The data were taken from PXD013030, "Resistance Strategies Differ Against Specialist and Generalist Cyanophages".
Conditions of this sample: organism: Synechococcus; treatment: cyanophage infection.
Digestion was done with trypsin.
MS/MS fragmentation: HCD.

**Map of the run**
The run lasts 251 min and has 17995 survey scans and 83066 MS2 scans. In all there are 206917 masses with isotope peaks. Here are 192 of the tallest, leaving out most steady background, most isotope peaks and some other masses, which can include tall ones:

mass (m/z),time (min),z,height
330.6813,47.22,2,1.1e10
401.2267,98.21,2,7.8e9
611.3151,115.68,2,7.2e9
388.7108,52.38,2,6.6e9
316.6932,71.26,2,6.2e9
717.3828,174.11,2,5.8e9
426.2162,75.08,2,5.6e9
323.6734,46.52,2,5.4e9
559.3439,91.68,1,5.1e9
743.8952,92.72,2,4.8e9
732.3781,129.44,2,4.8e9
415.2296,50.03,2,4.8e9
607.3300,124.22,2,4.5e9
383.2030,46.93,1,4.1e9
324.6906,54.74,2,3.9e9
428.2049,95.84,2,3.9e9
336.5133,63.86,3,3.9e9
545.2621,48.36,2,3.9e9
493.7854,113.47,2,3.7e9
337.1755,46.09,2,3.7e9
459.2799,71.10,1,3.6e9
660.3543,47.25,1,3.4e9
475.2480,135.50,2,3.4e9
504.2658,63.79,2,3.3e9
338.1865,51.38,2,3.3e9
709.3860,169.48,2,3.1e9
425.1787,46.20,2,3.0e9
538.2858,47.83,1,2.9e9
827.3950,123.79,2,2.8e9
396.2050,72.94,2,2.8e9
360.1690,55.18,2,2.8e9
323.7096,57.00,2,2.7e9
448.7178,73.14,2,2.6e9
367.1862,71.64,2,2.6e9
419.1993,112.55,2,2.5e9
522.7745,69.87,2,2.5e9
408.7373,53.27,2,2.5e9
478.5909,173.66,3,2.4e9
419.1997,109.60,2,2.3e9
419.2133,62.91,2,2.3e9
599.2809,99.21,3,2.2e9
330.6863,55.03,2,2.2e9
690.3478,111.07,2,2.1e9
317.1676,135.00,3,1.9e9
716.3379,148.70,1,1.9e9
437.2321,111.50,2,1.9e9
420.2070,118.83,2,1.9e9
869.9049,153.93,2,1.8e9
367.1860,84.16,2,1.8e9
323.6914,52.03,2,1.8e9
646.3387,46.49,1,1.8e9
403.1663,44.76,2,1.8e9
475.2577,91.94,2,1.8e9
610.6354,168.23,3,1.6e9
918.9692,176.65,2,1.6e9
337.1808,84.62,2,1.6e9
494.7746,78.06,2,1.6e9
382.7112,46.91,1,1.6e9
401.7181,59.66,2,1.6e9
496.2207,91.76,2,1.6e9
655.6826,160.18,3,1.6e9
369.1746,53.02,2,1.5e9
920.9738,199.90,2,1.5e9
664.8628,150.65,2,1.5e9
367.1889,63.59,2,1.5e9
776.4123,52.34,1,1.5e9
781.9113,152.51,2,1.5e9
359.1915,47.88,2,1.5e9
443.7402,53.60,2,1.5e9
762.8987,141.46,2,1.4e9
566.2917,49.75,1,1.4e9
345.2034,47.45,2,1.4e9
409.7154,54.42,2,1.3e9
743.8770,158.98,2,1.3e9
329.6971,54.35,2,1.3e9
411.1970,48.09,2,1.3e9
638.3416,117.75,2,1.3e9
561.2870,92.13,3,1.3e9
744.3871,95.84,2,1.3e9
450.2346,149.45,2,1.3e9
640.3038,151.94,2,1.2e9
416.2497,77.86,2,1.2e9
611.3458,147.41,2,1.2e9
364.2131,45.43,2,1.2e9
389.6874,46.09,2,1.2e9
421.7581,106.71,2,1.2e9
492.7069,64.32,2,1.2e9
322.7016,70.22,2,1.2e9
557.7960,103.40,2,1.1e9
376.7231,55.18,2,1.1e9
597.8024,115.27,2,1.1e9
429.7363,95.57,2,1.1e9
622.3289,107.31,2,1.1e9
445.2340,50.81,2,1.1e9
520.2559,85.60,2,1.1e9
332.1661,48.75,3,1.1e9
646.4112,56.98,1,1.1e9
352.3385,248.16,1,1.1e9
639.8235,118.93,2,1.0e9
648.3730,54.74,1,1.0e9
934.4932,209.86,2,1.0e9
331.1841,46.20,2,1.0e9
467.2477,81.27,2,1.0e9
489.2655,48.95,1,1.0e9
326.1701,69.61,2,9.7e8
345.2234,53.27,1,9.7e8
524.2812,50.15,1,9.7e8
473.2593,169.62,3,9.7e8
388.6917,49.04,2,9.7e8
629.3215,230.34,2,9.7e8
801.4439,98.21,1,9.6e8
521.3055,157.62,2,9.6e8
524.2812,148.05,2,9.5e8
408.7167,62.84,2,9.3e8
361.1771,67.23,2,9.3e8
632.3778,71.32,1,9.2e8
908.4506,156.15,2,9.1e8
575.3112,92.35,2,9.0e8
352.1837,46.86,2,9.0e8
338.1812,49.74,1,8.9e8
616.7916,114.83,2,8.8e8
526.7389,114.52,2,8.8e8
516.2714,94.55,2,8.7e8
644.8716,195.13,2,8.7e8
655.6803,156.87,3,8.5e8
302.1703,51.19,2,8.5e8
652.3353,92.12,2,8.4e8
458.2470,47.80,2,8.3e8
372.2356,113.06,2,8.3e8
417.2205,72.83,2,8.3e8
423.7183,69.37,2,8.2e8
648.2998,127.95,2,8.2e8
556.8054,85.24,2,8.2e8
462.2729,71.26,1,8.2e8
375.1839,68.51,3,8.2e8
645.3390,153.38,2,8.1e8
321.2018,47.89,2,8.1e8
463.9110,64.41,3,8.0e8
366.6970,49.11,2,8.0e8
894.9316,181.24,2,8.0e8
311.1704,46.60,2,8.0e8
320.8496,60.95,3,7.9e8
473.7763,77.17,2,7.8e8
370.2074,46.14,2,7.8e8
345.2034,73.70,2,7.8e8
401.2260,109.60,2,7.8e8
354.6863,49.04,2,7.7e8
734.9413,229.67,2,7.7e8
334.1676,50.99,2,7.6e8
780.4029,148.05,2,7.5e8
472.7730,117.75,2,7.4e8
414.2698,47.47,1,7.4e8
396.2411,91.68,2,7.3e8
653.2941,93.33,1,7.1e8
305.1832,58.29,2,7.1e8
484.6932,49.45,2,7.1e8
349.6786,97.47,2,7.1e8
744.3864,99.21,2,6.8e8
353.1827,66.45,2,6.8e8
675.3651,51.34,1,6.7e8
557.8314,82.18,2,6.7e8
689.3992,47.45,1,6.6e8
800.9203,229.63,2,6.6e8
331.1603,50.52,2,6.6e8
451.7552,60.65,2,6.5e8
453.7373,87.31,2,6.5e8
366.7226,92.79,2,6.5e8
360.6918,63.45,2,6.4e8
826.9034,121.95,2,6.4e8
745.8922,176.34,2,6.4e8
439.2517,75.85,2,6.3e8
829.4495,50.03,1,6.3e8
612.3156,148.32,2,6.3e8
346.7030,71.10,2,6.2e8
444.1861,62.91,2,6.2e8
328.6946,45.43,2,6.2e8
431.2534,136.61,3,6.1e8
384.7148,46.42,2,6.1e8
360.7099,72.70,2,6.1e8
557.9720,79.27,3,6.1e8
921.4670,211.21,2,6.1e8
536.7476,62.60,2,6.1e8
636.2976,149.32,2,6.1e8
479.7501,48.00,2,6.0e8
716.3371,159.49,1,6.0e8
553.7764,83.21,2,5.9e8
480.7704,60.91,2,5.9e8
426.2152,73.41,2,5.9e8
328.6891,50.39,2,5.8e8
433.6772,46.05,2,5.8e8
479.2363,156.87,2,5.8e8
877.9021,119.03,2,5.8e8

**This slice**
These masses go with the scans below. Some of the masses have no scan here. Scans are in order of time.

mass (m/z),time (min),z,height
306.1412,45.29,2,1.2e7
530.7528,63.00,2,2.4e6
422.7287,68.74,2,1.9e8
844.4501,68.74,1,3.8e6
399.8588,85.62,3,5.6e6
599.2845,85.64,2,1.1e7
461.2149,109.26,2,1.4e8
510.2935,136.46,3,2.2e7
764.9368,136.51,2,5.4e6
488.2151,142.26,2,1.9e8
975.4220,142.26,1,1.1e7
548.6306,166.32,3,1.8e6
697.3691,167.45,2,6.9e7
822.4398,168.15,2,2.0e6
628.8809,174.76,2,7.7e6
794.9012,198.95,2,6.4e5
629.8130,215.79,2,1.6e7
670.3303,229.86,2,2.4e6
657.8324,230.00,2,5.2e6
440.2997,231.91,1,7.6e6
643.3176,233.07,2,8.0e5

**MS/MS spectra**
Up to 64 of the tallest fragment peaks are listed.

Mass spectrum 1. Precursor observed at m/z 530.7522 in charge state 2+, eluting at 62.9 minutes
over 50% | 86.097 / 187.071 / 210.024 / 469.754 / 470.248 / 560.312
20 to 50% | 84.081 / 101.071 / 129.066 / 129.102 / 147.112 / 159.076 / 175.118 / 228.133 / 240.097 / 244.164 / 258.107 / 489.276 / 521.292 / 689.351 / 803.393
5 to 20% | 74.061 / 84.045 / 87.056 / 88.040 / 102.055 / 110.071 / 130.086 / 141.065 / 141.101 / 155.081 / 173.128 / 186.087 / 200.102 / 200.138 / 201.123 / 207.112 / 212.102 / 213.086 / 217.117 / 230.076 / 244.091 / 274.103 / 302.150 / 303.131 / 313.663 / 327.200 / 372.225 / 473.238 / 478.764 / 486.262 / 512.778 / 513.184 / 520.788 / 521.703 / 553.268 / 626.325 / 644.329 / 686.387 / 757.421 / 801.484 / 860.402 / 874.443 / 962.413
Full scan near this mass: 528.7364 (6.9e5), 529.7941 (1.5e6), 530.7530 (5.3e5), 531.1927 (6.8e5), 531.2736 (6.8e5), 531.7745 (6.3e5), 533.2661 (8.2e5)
Likeliest peptide: DAANEAGSAVR - near certain
Identified fragments:
84.05 → immonium E-H2O
87.06 → immonium N
88.04 → a1
102.06 → immonium E
159.08 → a2
175.12 → y1
187.07 → b2
240.10 → b3-H2O
258.11 → b3
473.24 → y10++
489.28 → y5
560.31 → y6
689.35 → y7
803.39 → y8

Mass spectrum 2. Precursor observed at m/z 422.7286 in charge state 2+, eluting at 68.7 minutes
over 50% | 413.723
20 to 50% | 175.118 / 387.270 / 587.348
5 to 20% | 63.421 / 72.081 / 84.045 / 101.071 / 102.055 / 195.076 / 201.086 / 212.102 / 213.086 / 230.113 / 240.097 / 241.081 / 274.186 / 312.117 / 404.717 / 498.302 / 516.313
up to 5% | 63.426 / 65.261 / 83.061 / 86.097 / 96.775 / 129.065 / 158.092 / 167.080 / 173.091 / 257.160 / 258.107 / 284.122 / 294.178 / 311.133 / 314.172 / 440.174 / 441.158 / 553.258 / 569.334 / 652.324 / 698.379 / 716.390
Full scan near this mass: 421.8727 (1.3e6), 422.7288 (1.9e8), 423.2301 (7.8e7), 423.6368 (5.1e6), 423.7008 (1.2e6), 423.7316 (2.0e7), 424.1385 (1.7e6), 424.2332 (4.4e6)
Likeliest peptide: QEAELVR - near certain
Identified fragments:
72.08 → immonium V
84.05 → immonium E-H2O
86.10 → immonium L/I
101.07 → a1
102.06 → immonium E
158.09 → y1-NH3
173.09 → int. EA-CO
175.12 → y1
201.09 → int. EA
230.11 → a2
240.10 → b2-H2O
241.08 → b2-NH3
257.16 → y2-NH3
258.11 → b2
274.19 → y2
294.18 → y5++
311.13 → b3-H2O
312.12 → b3-NH3
314.17 → int. AEL
387.27 → y3
413.72 → precursor-H2O++
440.17 → b4-H2O
441.16 → b4-NH3
498.30 → y4-H2O
516.31 → y4
553.26 → b5-H2O
569.33 → y5-H2O
587.35 → y5
652.32 → b6-H2O
698.38 → y6-H2O
716.39 → y6

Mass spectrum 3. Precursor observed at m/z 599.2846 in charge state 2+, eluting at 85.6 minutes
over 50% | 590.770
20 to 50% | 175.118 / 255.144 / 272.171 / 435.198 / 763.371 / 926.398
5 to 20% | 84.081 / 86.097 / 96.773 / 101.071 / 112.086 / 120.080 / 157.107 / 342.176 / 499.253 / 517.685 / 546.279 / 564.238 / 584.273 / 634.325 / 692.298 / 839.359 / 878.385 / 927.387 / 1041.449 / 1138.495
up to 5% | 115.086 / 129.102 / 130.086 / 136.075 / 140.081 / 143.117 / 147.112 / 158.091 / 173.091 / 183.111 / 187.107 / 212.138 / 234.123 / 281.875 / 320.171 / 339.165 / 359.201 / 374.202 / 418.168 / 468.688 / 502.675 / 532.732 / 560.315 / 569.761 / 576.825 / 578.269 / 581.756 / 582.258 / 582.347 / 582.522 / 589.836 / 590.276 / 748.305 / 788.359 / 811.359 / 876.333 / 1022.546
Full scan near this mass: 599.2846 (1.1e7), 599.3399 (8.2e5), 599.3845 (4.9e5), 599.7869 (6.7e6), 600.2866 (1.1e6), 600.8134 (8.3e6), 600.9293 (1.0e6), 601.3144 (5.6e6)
Likeliest peptide: RYDEQFSPR - near certain
Identified fragments:
101.07 → immonium Q
112.09 → immonium R-NH3
120.08 → immonium F
136.08 → immonium Y
157.11 → y1-H2O
158.09 → y1-NH3
175.12 → y1
255.14 → y2-NH3
272.17 → y2
320.17 → b2
342.18 → y3-NH3
359.20 → y3
418.17 → b3-NH3
435.20 → b3
564.24 → b4
590.28 → precursor-H2O++
590.77 → precursor-NH3++
634.33 → y5
692.30 → b5
763.37 → y6
839.36 → b6
878.39 → y7
926.40 → b7
1041.45 → y8

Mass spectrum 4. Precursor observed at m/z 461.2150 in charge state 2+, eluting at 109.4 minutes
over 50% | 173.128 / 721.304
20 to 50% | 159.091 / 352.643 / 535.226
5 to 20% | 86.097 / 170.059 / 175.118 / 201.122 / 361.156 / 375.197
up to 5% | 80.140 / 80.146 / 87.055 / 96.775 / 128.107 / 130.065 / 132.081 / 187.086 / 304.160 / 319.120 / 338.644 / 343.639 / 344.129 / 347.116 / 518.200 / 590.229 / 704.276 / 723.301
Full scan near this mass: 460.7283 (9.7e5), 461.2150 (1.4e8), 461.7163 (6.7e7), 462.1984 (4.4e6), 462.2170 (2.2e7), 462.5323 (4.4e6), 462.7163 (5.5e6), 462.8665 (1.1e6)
Likeliest peptide: SIWC[Carbamidomethyl]AER - near certain
Identified fragments:
86.10 → immonium L/I
159.09 → immonium W
173.13 → a2
175.12 → y1
201.12 → b2
304.16 → y2
319.12 → int. WC[Carbamidomethyl]-CO
347.12 → int. WC[Carbamidomethyl]
352.64 → y5-NH3++
361.16 → y5++
375.20 → y3
518.20 → y4-NH3
535.23 → y4
704.28 → y5-NH3
721.30 → y5

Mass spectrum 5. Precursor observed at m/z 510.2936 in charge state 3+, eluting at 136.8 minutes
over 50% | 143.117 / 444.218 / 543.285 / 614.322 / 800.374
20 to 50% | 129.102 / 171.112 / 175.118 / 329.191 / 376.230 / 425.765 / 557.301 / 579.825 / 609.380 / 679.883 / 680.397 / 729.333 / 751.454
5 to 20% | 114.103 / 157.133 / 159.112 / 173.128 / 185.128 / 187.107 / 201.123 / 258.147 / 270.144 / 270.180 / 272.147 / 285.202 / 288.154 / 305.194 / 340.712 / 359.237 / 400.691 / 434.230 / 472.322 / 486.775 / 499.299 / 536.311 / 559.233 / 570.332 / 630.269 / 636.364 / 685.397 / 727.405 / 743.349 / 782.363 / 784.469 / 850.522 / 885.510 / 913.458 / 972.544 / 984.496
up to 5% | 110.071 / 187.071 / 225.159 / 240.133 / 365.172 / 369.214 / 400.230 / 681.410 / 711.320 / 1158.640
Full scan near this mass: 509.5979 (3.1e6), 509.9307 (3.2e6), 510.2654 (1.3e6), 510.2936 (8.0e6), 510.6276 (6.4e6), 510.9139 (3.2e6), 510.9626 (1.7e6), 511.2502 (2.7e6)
Likeliest peptide: AVSLSVSTVKPLGDR - very likely
Identified fragments:
143.12 → a2
171.11 → b2
175.12 → y1
240.13 → b3-H2O
258.15 → b3
270.14 → int. SLS-H2O
288.15 → int. SLS
486.78 → y9++
536.31 → y10++
557.30 → y5
579.83 → y11++
636.36 → y12++
679.88 → y13++
685.40 → y6
784.47 → y7
885.51 → y8
972.54 → y9
1158.64 → y11

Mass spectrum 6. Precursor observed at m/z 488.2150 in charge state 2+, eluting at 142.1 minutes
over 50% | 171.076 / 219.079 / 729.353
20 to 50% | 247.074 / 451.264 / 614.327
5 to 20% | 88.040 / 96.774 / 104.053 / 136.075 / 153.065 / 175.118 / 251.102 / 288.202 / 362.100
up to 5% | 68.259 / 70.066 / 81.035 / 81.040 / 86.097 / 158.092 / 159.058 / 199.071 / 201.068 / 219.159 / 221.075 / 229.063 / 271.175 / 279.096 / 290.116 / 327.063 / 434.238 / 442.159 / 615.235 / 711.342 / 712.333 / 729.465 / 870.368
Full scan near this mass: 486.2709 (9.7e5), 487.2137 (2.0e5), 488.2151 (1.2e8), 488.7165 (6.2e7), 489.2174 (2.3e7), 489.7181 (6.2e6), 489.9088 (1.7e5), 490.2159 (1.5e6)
Likeliest peptide: DMDYYLR - near certain
Identified fragments:
86.10 → immonium L/I
88.04 → a1
104.05 → immonium M
136.08 → immonium Y
158.09 → y1-NH3
175.12 → y1
219.08 → a2
229.06 → b2-H2O
247.07 → b2
251.10 → int. DY-CO
271.18 → y2-NH3
279.10 → int. DY
288.20 → y2
362.10 → b3
434.24 → y3-NH3
442.16 → int. DYY
451.26 → y3
614.33 → y4
711.34 → y5-H2O
712.33 → y5-NH3
729.35 → y5

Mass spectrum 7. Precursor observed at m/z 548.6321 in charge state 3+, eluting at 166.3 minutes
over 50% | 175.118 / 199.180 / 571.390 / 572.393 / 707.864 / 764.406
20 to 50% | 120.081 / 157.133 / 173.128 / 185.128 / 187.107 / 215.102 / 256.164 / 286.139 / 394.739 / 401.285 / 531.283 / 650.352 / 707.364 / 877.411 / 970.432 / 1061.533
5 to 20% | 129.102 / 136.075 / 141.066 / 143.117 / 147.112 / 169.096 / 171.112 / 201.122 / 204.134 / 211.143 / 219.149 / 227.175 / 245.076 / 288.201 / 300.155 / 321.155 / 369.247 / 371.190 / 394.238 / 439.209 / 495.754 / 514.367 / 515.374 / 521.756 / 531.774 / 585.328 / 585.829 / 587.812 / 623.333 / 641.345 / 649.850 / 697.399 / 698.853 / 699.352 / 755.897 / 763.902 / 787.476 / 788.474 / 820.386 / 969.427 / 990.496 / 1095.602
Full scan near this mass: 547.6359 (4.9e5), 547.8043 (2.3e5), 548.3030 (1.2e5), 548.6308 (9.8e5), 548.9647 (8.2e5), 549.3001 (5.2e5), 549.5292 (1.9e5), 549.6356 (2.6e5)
Likeliest peptide: VDALAIAIGTSH[Carbamidomethyl]GAYK - toss-up; or VDALAIAIGTSHGAYK[Carbamidomethyl] - long shot
The doubt is over which residue is modified.
Identified fragments (best match):
129.10 → y1-H2O
136.08 → immonium Y
147.11 → y1
187.11 → a2
215.10 → b2
256.16 → int. ALA
286.14 → b3
300.16 → int. DAL
369.25 → int. ALAI
371.19 → int. DALA
439.21 → y8++
495.75 → y9++
587.81 → y11++
623.33 → y12++
763.90 → y15-H2O++
820.39 → y7
877.41 → y8
990.50 → y9
1061.53 → y10

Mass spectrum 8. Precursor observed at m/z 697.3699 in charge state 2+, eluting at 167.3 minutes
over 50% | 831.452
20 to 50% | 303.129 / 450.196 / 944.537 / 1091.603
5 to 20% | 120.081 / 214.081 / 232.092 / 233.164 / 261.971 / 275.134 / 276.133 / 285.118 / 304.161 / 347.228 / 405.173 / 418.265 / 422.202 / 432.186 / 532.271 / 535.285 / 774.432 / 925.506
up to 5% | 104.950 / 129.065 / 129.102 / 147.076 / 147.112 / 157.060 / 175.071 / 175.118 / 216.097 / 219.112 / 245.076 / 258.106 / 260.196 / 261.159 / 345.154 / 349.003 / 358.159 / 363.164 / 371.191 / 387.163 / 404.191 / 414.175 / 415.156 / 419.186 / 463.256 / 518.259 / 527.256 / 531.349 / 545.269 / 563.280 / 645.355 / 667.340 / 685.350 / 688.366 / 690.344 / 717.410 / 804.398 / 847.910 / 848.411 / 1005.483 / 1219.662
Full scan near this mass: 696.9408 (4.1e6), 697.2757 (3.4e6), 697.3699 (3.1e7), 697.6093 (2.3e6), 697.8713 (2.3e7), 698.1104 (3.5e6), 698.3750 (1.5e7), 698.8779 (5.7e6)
Likeliest peptide: SSGAFIGGGELASLK - near certain
Identified fragments:
120.08 → immonium F
129.07 → int. GA
129.10 → y1-H2O
147.08 → a2
147.11 → y1
157.06 → b2-H2O
175.07 → b2
214.08 → b3-H2O
216.10 → int. SGA
219.11 → int. AF
232.09 → b3
233.16 → int. FI-CO
260.20 → y2
261.16 → int. FI
275.13 → a4
276.13 → int. GAF
285.12 → b4-H2O
303.13 → b4
347.23 → y3
363.16 → int. SGAF
371.19 → int. GELA
418.27 → y4
422.20 → a5
432.19 → b5-H2O
450.20 → b5
531.35 → y5
535.29 → a6
545.27 → b6-H2O
563.28 → b6
688.37 → precursor-H2O++
717.41 → y7
774.43 → y8
831.45 → y9
944.54 → y10
1091.60 → y11
1219.66 → y13

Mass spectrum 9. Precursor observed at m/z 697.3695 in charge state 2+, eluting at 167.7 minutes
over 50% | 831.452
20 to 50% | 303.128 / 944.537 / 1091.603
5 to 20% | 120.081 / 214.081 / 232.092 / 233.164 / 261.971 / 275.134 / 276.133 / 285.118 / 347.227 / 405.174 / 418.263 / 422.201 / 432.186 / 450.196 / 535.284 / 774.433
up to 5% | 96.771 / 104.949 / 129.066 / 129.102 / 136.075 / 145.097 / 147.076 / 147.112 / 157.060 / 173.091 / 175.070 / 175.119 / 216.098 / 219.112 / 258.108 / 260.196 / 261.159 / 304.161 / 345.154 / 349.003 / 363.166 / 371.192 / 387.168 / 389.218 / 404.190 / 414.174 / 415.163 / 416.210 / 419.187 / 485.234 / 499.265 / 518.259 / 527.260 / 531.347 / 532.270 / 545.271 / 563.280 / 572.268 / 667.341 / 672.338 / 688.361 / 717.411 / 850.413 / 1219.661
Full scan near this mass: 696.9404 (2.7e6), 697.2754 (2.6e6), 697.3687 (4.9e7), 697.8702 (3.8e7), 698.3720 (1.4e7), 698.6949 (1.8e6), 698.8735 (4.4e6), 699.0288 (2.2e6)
Same precursor as scan 8 and at about the same time. Recurring here: that scan's y4, y5, y7, y8, y9, y10, y11 and y13.
Likeliest peptide: SSGAFIGGGELASLK - near certain
Identified fragments:
120.08 → immonium F
129.07 → int. GA
129.10 → y1-H2O
147.08 → a2
147.11 → y1
157.06 → b2-H2O
175.07 → b2
214.08 → b3-H2O
216.10 → int. SGA
219.11 → int. AF
232.09 → b3
233.16 → int. FI-CO
260.20 → y2
261.16 → int. FI
275.13 → a4
276.13 → int. GAF
285.12 → b4-H2O
303.13 → b4
347.23 → y3
363.17 → int. SGAF
371.19 → int. GELA
389.22 → int. GAFI
418.26 → y4
422.20 → a5
432.19 → b5-H2O
450.20 → b5
531.35 → y5
535.28 → a6
545.27 → b6-H2O
563.28 → b6
688.36 → precursor-H2O++
717.41 → y7
774.43 → y8
831.45 → y9
944.54 → y10
1091.60 → y11
1219.66 → y13

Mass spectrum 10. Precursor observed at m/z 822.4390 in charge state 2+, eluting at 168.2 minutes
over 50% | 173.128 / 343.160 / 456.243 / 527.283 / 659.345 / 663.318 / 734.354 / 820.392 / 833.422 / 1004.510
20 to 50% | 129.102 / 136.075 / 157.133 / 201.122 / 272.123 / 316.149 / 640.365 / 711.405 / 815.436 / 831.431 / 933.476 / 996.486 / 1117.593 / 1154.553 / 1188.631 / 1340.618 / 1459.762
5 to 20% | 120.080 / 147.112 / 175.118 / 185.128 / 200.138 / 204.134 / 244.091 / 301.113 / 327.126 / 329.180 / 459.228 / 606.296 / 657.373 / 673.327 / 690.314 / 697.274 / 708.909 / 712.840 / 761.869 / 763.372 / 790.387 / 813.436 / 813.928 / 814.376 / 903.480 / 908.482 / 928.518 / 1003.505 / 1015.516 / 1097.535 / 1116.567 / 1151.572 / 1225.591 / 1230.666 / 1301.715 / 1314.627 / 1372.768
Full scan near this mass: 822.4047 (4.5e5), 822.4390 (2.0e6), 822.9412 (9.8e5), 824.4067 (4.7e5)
Likeliest peptide: [Carbamidomethyl]-VDALAIAIGTSHGAYK - likely; or VD[Carbamidomethyl]ALAIAIGTSHGAYK - long shot
The doubt is over which residue is modified.
Identified fragments (best match):
129.10 → a1
136.08 → immonium Y
147.11 → y1
157.13 → int. AL-CO
185.13 → int. AL
272.12 → b2
343.16 → b3
456.24 → b4
527.28 → b5
640.37 → b6
711.41 → b7
763.37 → y7
813.44 → precursor-H2O++
813.93 → precursor-NH3++
820.39 → y8
933.48 → y9
1004.51 → y10
1117.59 → y11
1188.63 → y12
1301.72 → y13

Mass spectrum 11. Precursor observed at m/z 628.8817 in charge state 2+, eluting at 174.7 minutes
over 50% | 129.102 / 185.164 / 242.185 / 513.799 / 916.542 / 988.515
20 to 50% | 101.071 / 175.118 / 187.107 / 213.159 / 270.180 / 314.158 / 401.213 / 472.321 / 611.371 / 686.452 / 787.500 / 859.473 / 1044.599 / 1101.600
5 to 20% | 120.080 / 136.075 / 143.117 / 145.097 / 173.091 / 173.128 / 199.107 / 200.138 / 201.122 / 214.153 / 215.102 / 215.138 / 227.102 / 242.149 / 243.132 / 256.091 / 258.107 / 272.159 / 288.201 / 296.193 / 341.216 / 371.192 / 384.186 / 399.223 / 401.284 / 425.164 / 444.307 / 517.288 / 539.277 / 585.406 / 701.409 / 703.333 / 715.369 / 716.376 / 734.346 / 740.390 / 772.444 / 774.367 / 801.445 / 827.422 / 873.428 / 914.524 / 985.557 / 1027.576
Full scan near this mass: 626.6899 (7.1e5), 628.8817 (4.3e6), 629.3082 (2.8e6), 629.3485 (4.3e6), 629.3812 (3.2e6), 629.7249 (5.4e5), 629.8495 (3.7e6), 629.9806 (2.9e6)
Likeliest peptide: VLQETTLALLR - near certain
Identified fragments:
101.07 → immonium Q
175.12 → y1
185.16 → a2
213.16 → b2
288.20 → y2
341.22 → b3
371.19 → int. LQE
401.28 → y3
472.32 → y4
513.80 → y9-H2O++
585.41 → y5
686.45 → y6
787.50 → y7
916.54 → y8
1027.58 → y9-NH3
1044.60 → y9

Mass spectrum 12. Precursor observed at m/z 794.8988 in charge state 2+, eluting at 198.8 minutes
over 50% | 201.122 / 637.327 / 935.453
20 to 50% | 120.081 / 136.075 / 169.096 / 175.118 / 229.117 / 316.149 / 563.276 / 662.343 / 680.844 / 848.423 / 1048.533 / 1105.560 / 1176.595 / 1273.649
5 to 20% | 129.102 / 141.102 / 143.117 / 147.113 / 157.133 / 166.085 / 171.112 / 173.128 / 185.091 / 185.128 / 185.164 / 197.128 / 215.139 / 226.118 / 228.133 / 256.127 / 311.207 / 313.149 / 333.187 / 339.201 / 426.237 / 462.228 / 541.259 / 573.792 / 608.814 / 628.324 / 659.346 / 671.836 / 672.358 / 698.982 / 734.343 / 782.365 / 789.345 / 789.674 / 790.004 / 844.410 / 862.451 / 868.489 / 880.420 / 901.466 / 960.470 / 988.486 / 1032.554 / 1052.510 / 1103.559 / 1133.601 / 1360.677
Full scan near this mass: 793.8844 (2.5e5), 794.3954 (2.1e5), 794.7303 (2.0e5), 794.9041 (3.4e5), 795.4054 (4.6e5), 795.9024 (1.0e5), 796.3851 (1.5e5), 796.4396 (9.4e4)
Likeliest peptide: DLSPAGLSWVTEASR - near certain
Identified fragments:
141.10 → int. PA-CO
143.12 → int. GL-CO
169.10 → int. PA
171.11 → int. GL
175.12 → y1
185.09 → int. SP
201.12 → a2
226.12 → int. PAG
229.12 → b2
256.13 → int. SPA
313.15 → int. SPAG
316.15 → b3
333.19 → y3
339.20 → int. PAGL
462.23 → y4
541.26 → b6
563.28 → y5
628.32 → y12-H2O++
637.33 → y12++
662.34 → y6
671.84 → y13-H2O++
680.84 → y13++
848.42 → y7
935.45 → y8
1048.53 → y9
1105.56 → y10
1176.60 → y11
1273.65 → y12
1360.68 → y13

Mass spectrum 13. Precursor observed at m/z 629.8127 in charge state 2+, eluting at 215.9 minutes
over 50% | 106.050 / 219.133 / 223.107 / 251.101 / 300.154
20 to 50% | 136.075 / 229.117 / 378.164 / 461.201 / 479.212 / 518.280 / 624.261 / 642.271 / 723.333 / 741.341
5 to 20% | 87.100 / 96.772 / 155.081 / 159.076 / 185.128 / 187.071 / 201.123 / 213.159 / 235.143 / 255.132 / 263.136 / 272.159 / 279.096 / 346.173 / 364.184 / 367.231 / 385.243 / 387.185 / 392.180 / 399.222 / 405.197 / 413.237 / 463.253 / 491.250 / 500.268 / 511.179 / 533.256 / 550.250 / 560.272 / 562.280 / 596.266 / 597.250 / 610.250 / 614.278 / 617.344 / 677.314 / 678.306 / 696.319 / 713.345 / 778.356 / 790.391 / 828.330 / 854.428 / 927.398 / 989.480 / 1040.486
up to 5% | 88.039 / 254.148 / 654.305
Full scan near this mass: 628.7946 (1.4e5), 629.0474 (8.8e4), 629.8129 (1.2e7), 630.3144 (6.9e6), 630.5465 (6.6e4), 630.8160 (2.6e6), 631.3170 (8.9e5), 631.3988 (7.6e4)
Likeliest peptide: SYLDYVIN[Deamidated]ALS - near certain
Identified fragments:
88.04 → y1-H2O
106.05 → y1
136.08 → immonium Y
159.08 → int. N[Deamidated]A-CO
185.13 → int. AL
187.07 → int. N[Deamidated]A
201.12 → y2-H2O
213.16 → int. VI
219.13 → y2
223.11 → a2
229.12 → int. LD
235.14 → int. YV-CO
251.10 → b2
263.14 → int. YV
272.16 → y3-H2O
279.10 → int. DY
300.15 → int. IN[Deamidated]A
346.17 → b3-H2O
364.18 → b3
378.16 → int. DYV
387.19 → y4-H2O
392.18 → int. YLD
399.22 → int. VIN[Deamidated]A
405.20 → y4
413.24 → int. IN[Deamidated]AL
461.20 → b4-H2O
479.21 → b4
491.25 → int. LDYV
500.27 → y5-H2O
518.28 → y5
614.28 → a5
617.34 → y6
624.26 → b5-H2O
642.27 → b5
713.35 → a6
723.33 → b6-H2O
741.34 → b6
854.43 → b7
1040.49 → b9

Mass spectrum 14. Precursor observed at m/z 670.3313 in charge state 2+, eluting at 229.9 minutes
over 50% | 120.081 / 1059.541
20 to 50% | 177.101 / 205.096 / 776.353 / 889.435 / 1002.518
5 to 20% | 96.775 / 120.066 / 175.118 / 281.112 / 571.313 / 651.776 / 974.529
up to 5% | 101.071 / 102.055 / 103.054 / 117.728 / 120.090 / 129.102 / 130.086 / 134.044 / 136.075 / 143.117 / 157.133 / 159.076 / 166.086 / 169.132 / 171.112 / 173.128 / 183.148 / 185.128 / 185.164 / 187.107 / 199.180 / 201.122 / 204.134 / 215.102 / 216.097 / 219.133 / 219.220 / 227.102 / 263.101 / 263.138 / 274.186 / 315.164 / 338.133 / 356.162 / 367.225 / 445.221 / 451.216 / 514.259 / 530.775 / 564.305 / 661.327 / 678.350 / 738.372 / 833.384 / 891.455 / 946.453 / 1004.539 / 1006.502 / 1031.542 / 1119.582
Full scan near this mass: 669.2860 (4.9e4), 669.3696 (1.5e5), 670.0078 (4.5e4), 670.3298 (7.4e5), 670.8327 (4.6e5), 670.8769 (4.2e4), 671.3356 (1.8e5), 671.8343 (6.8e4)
Likeliest peptide: DREIFDLLGFD - near certain
Identified fragments:
102.06 → immonium E
120.08 → immonium F
134.04 → y1
143.12 → int. LG-CO
171.11 → int. LG
177.10 → int. GF-CO
205.10 → int. GF
263.10 → y2-H2O
281.11 → y2
338.13 → y3
445.22 → b7++
451.22 → y4
514.26 → b4
564.31 → y5
661.33 → b5
776.35 → b6
889.44 → b7
974.53 → a8
1002.52 → b8
1031.54 → a9
1059.54 → b9

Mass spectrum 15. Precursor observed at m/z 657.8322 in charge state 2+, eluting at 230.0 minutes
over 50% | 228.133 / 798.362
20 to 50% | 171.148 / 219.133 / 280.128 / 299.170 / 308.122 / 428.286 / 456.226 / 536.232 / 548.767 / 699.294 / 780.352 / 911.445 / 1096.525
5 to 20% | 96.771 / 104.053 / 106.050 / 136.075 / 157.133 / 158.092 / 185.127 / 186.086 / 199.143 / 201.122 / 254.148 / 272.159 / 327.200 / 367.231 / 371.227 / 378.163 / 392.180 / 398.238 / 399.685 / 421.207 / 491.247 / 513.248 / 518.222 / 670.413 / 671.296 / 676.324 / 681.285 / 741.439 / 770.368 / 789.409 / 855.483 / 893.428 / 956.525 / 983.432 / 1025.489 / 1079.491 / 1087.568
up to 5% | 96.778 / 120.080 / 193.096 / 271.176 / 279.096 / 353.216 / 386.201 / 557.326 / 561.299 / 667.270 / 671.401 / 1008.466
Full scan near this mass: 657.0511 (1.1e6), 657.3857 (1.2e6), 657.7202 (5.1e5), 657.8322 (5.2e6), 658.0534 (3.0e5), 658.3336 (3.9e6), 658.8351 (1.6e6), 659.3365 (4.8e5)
Likeliest peptide: [Carbamidomethyl]-SYLDYVINALS - long shot
Identified fragments:
106.05 → y1
136.08 → immonium Y
157.13 → int. AL-CO
158.09 → int. NA-CO
185.13 → int. AL
186.09 → int. NA
201.12 → y2-H2O
219.13 → y2
228.13 → int. IN
272.16 → y3-H2O
279.10 → int. DY
280.13 → a2
299.17 → int. INA
308.12 → b2
327.20 → int. VIN
378.16 → int. DYV
386.20 → y4-H2O
392.18 → int. YLD
398.24 → int. VINA
421.21 → b3
491.25 → int. LDYV
518.22 → b4-H2O
536.23 → b4
671.30 → a5
681.29 → b5-H2O
699.29 → b5
770.37 → a6
780.35 → b6-H2O
798.36 → b6
893.43 → b7-H2O
911.45 → b7
1008.47 → b8-NH3
1025.49 → b8
1079.49 → b9-NH3
1096.53 → b9

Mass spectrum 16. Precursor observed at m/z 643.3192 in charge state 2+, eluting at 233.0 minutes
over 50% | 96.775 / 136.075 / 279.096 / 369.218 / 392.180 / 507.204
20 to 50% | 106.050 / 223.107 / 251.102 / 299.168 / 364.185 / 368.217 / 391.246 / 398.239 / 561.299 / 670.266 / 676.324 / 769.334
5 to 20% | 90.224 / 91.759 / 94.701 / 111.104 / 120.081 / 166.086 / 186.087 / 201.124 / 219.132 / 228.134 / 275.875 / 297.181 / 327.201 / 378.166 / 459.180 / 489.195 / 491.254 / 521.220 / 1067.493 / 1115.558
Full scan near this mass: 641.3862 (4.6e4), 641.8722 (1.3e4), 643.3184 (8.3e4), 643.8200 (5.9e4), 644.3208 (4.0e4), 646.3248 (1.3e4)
Compared with scan 13, this peptide measures about 27.01 Da heavier. Shared peaks include scan 13's y1 and y2. Shifted by that mass: scan 13's b9 to 1067.49.
Likeliest peptide: [Formyl]-SYLDYVINALS - likely; or S[Formyl]YLDYVINALS - long shot
The doubt is over which residue is modified.
Identified fragments (best match):
106.05 → y1
136.08 → immonium Y
186.09 → int. NA
201.12 → y2-H2O
219.13 → y2
228.13 → int. IN
251.10 → a2
279.10 → b2
299.17 → int. INA
327.20 → int. VIN
364.19 → a3
378.17 → int. DYV
392.18 → b3
398.24 → int. VINA
489.20 → b4-H2O
507.20 → b4
670.27 → b5
769.33 → b6
1067.49 → b9

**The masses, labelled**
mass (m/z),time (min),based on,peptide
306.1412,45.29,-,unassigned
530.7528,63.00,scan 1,DAANEAGSAVR
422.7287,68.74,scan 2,QEAELVR
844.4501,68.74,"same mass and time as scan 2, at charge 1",QEAELVR
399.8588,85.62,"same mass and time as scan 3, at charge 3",RYDEQFSPR
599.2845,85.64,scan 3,RYDEQFSPR
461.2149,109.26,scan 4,SIWC[Carbamidomethyl]AER
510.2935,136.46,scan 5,AVSLSVSTVKPLGDR
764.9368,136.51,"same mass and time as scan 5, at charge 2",AVSLSVSTVKPLGDR
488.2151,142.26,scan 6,DMDYYLR
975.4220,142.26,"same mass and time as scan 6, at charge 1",DMDYYLR
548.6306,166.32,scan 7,VDALAIAIGTSH[Carbamidomethyl]GAYK (only a guess)
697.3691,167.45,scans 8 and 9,SSGAFIGGGELASLK
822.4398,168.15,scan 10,[Carbamidomethyl]-VDALAIAIGTSHGAYK (uncertain)
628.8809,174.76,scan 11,VLQETTLALLR
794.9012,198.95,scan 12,DLSPAGLSWVTEASR
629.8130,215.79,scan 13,SYLDYVIN[Deamidated]ALS
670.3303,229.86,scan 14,DREIFDLLGFD
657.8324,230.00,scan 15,[Carbamidomethyl]-SYLDYVINALS (only a guess)
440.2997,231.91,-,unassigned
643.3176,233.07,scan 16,[Formyl]-SYLDYVINALS (site uncertain)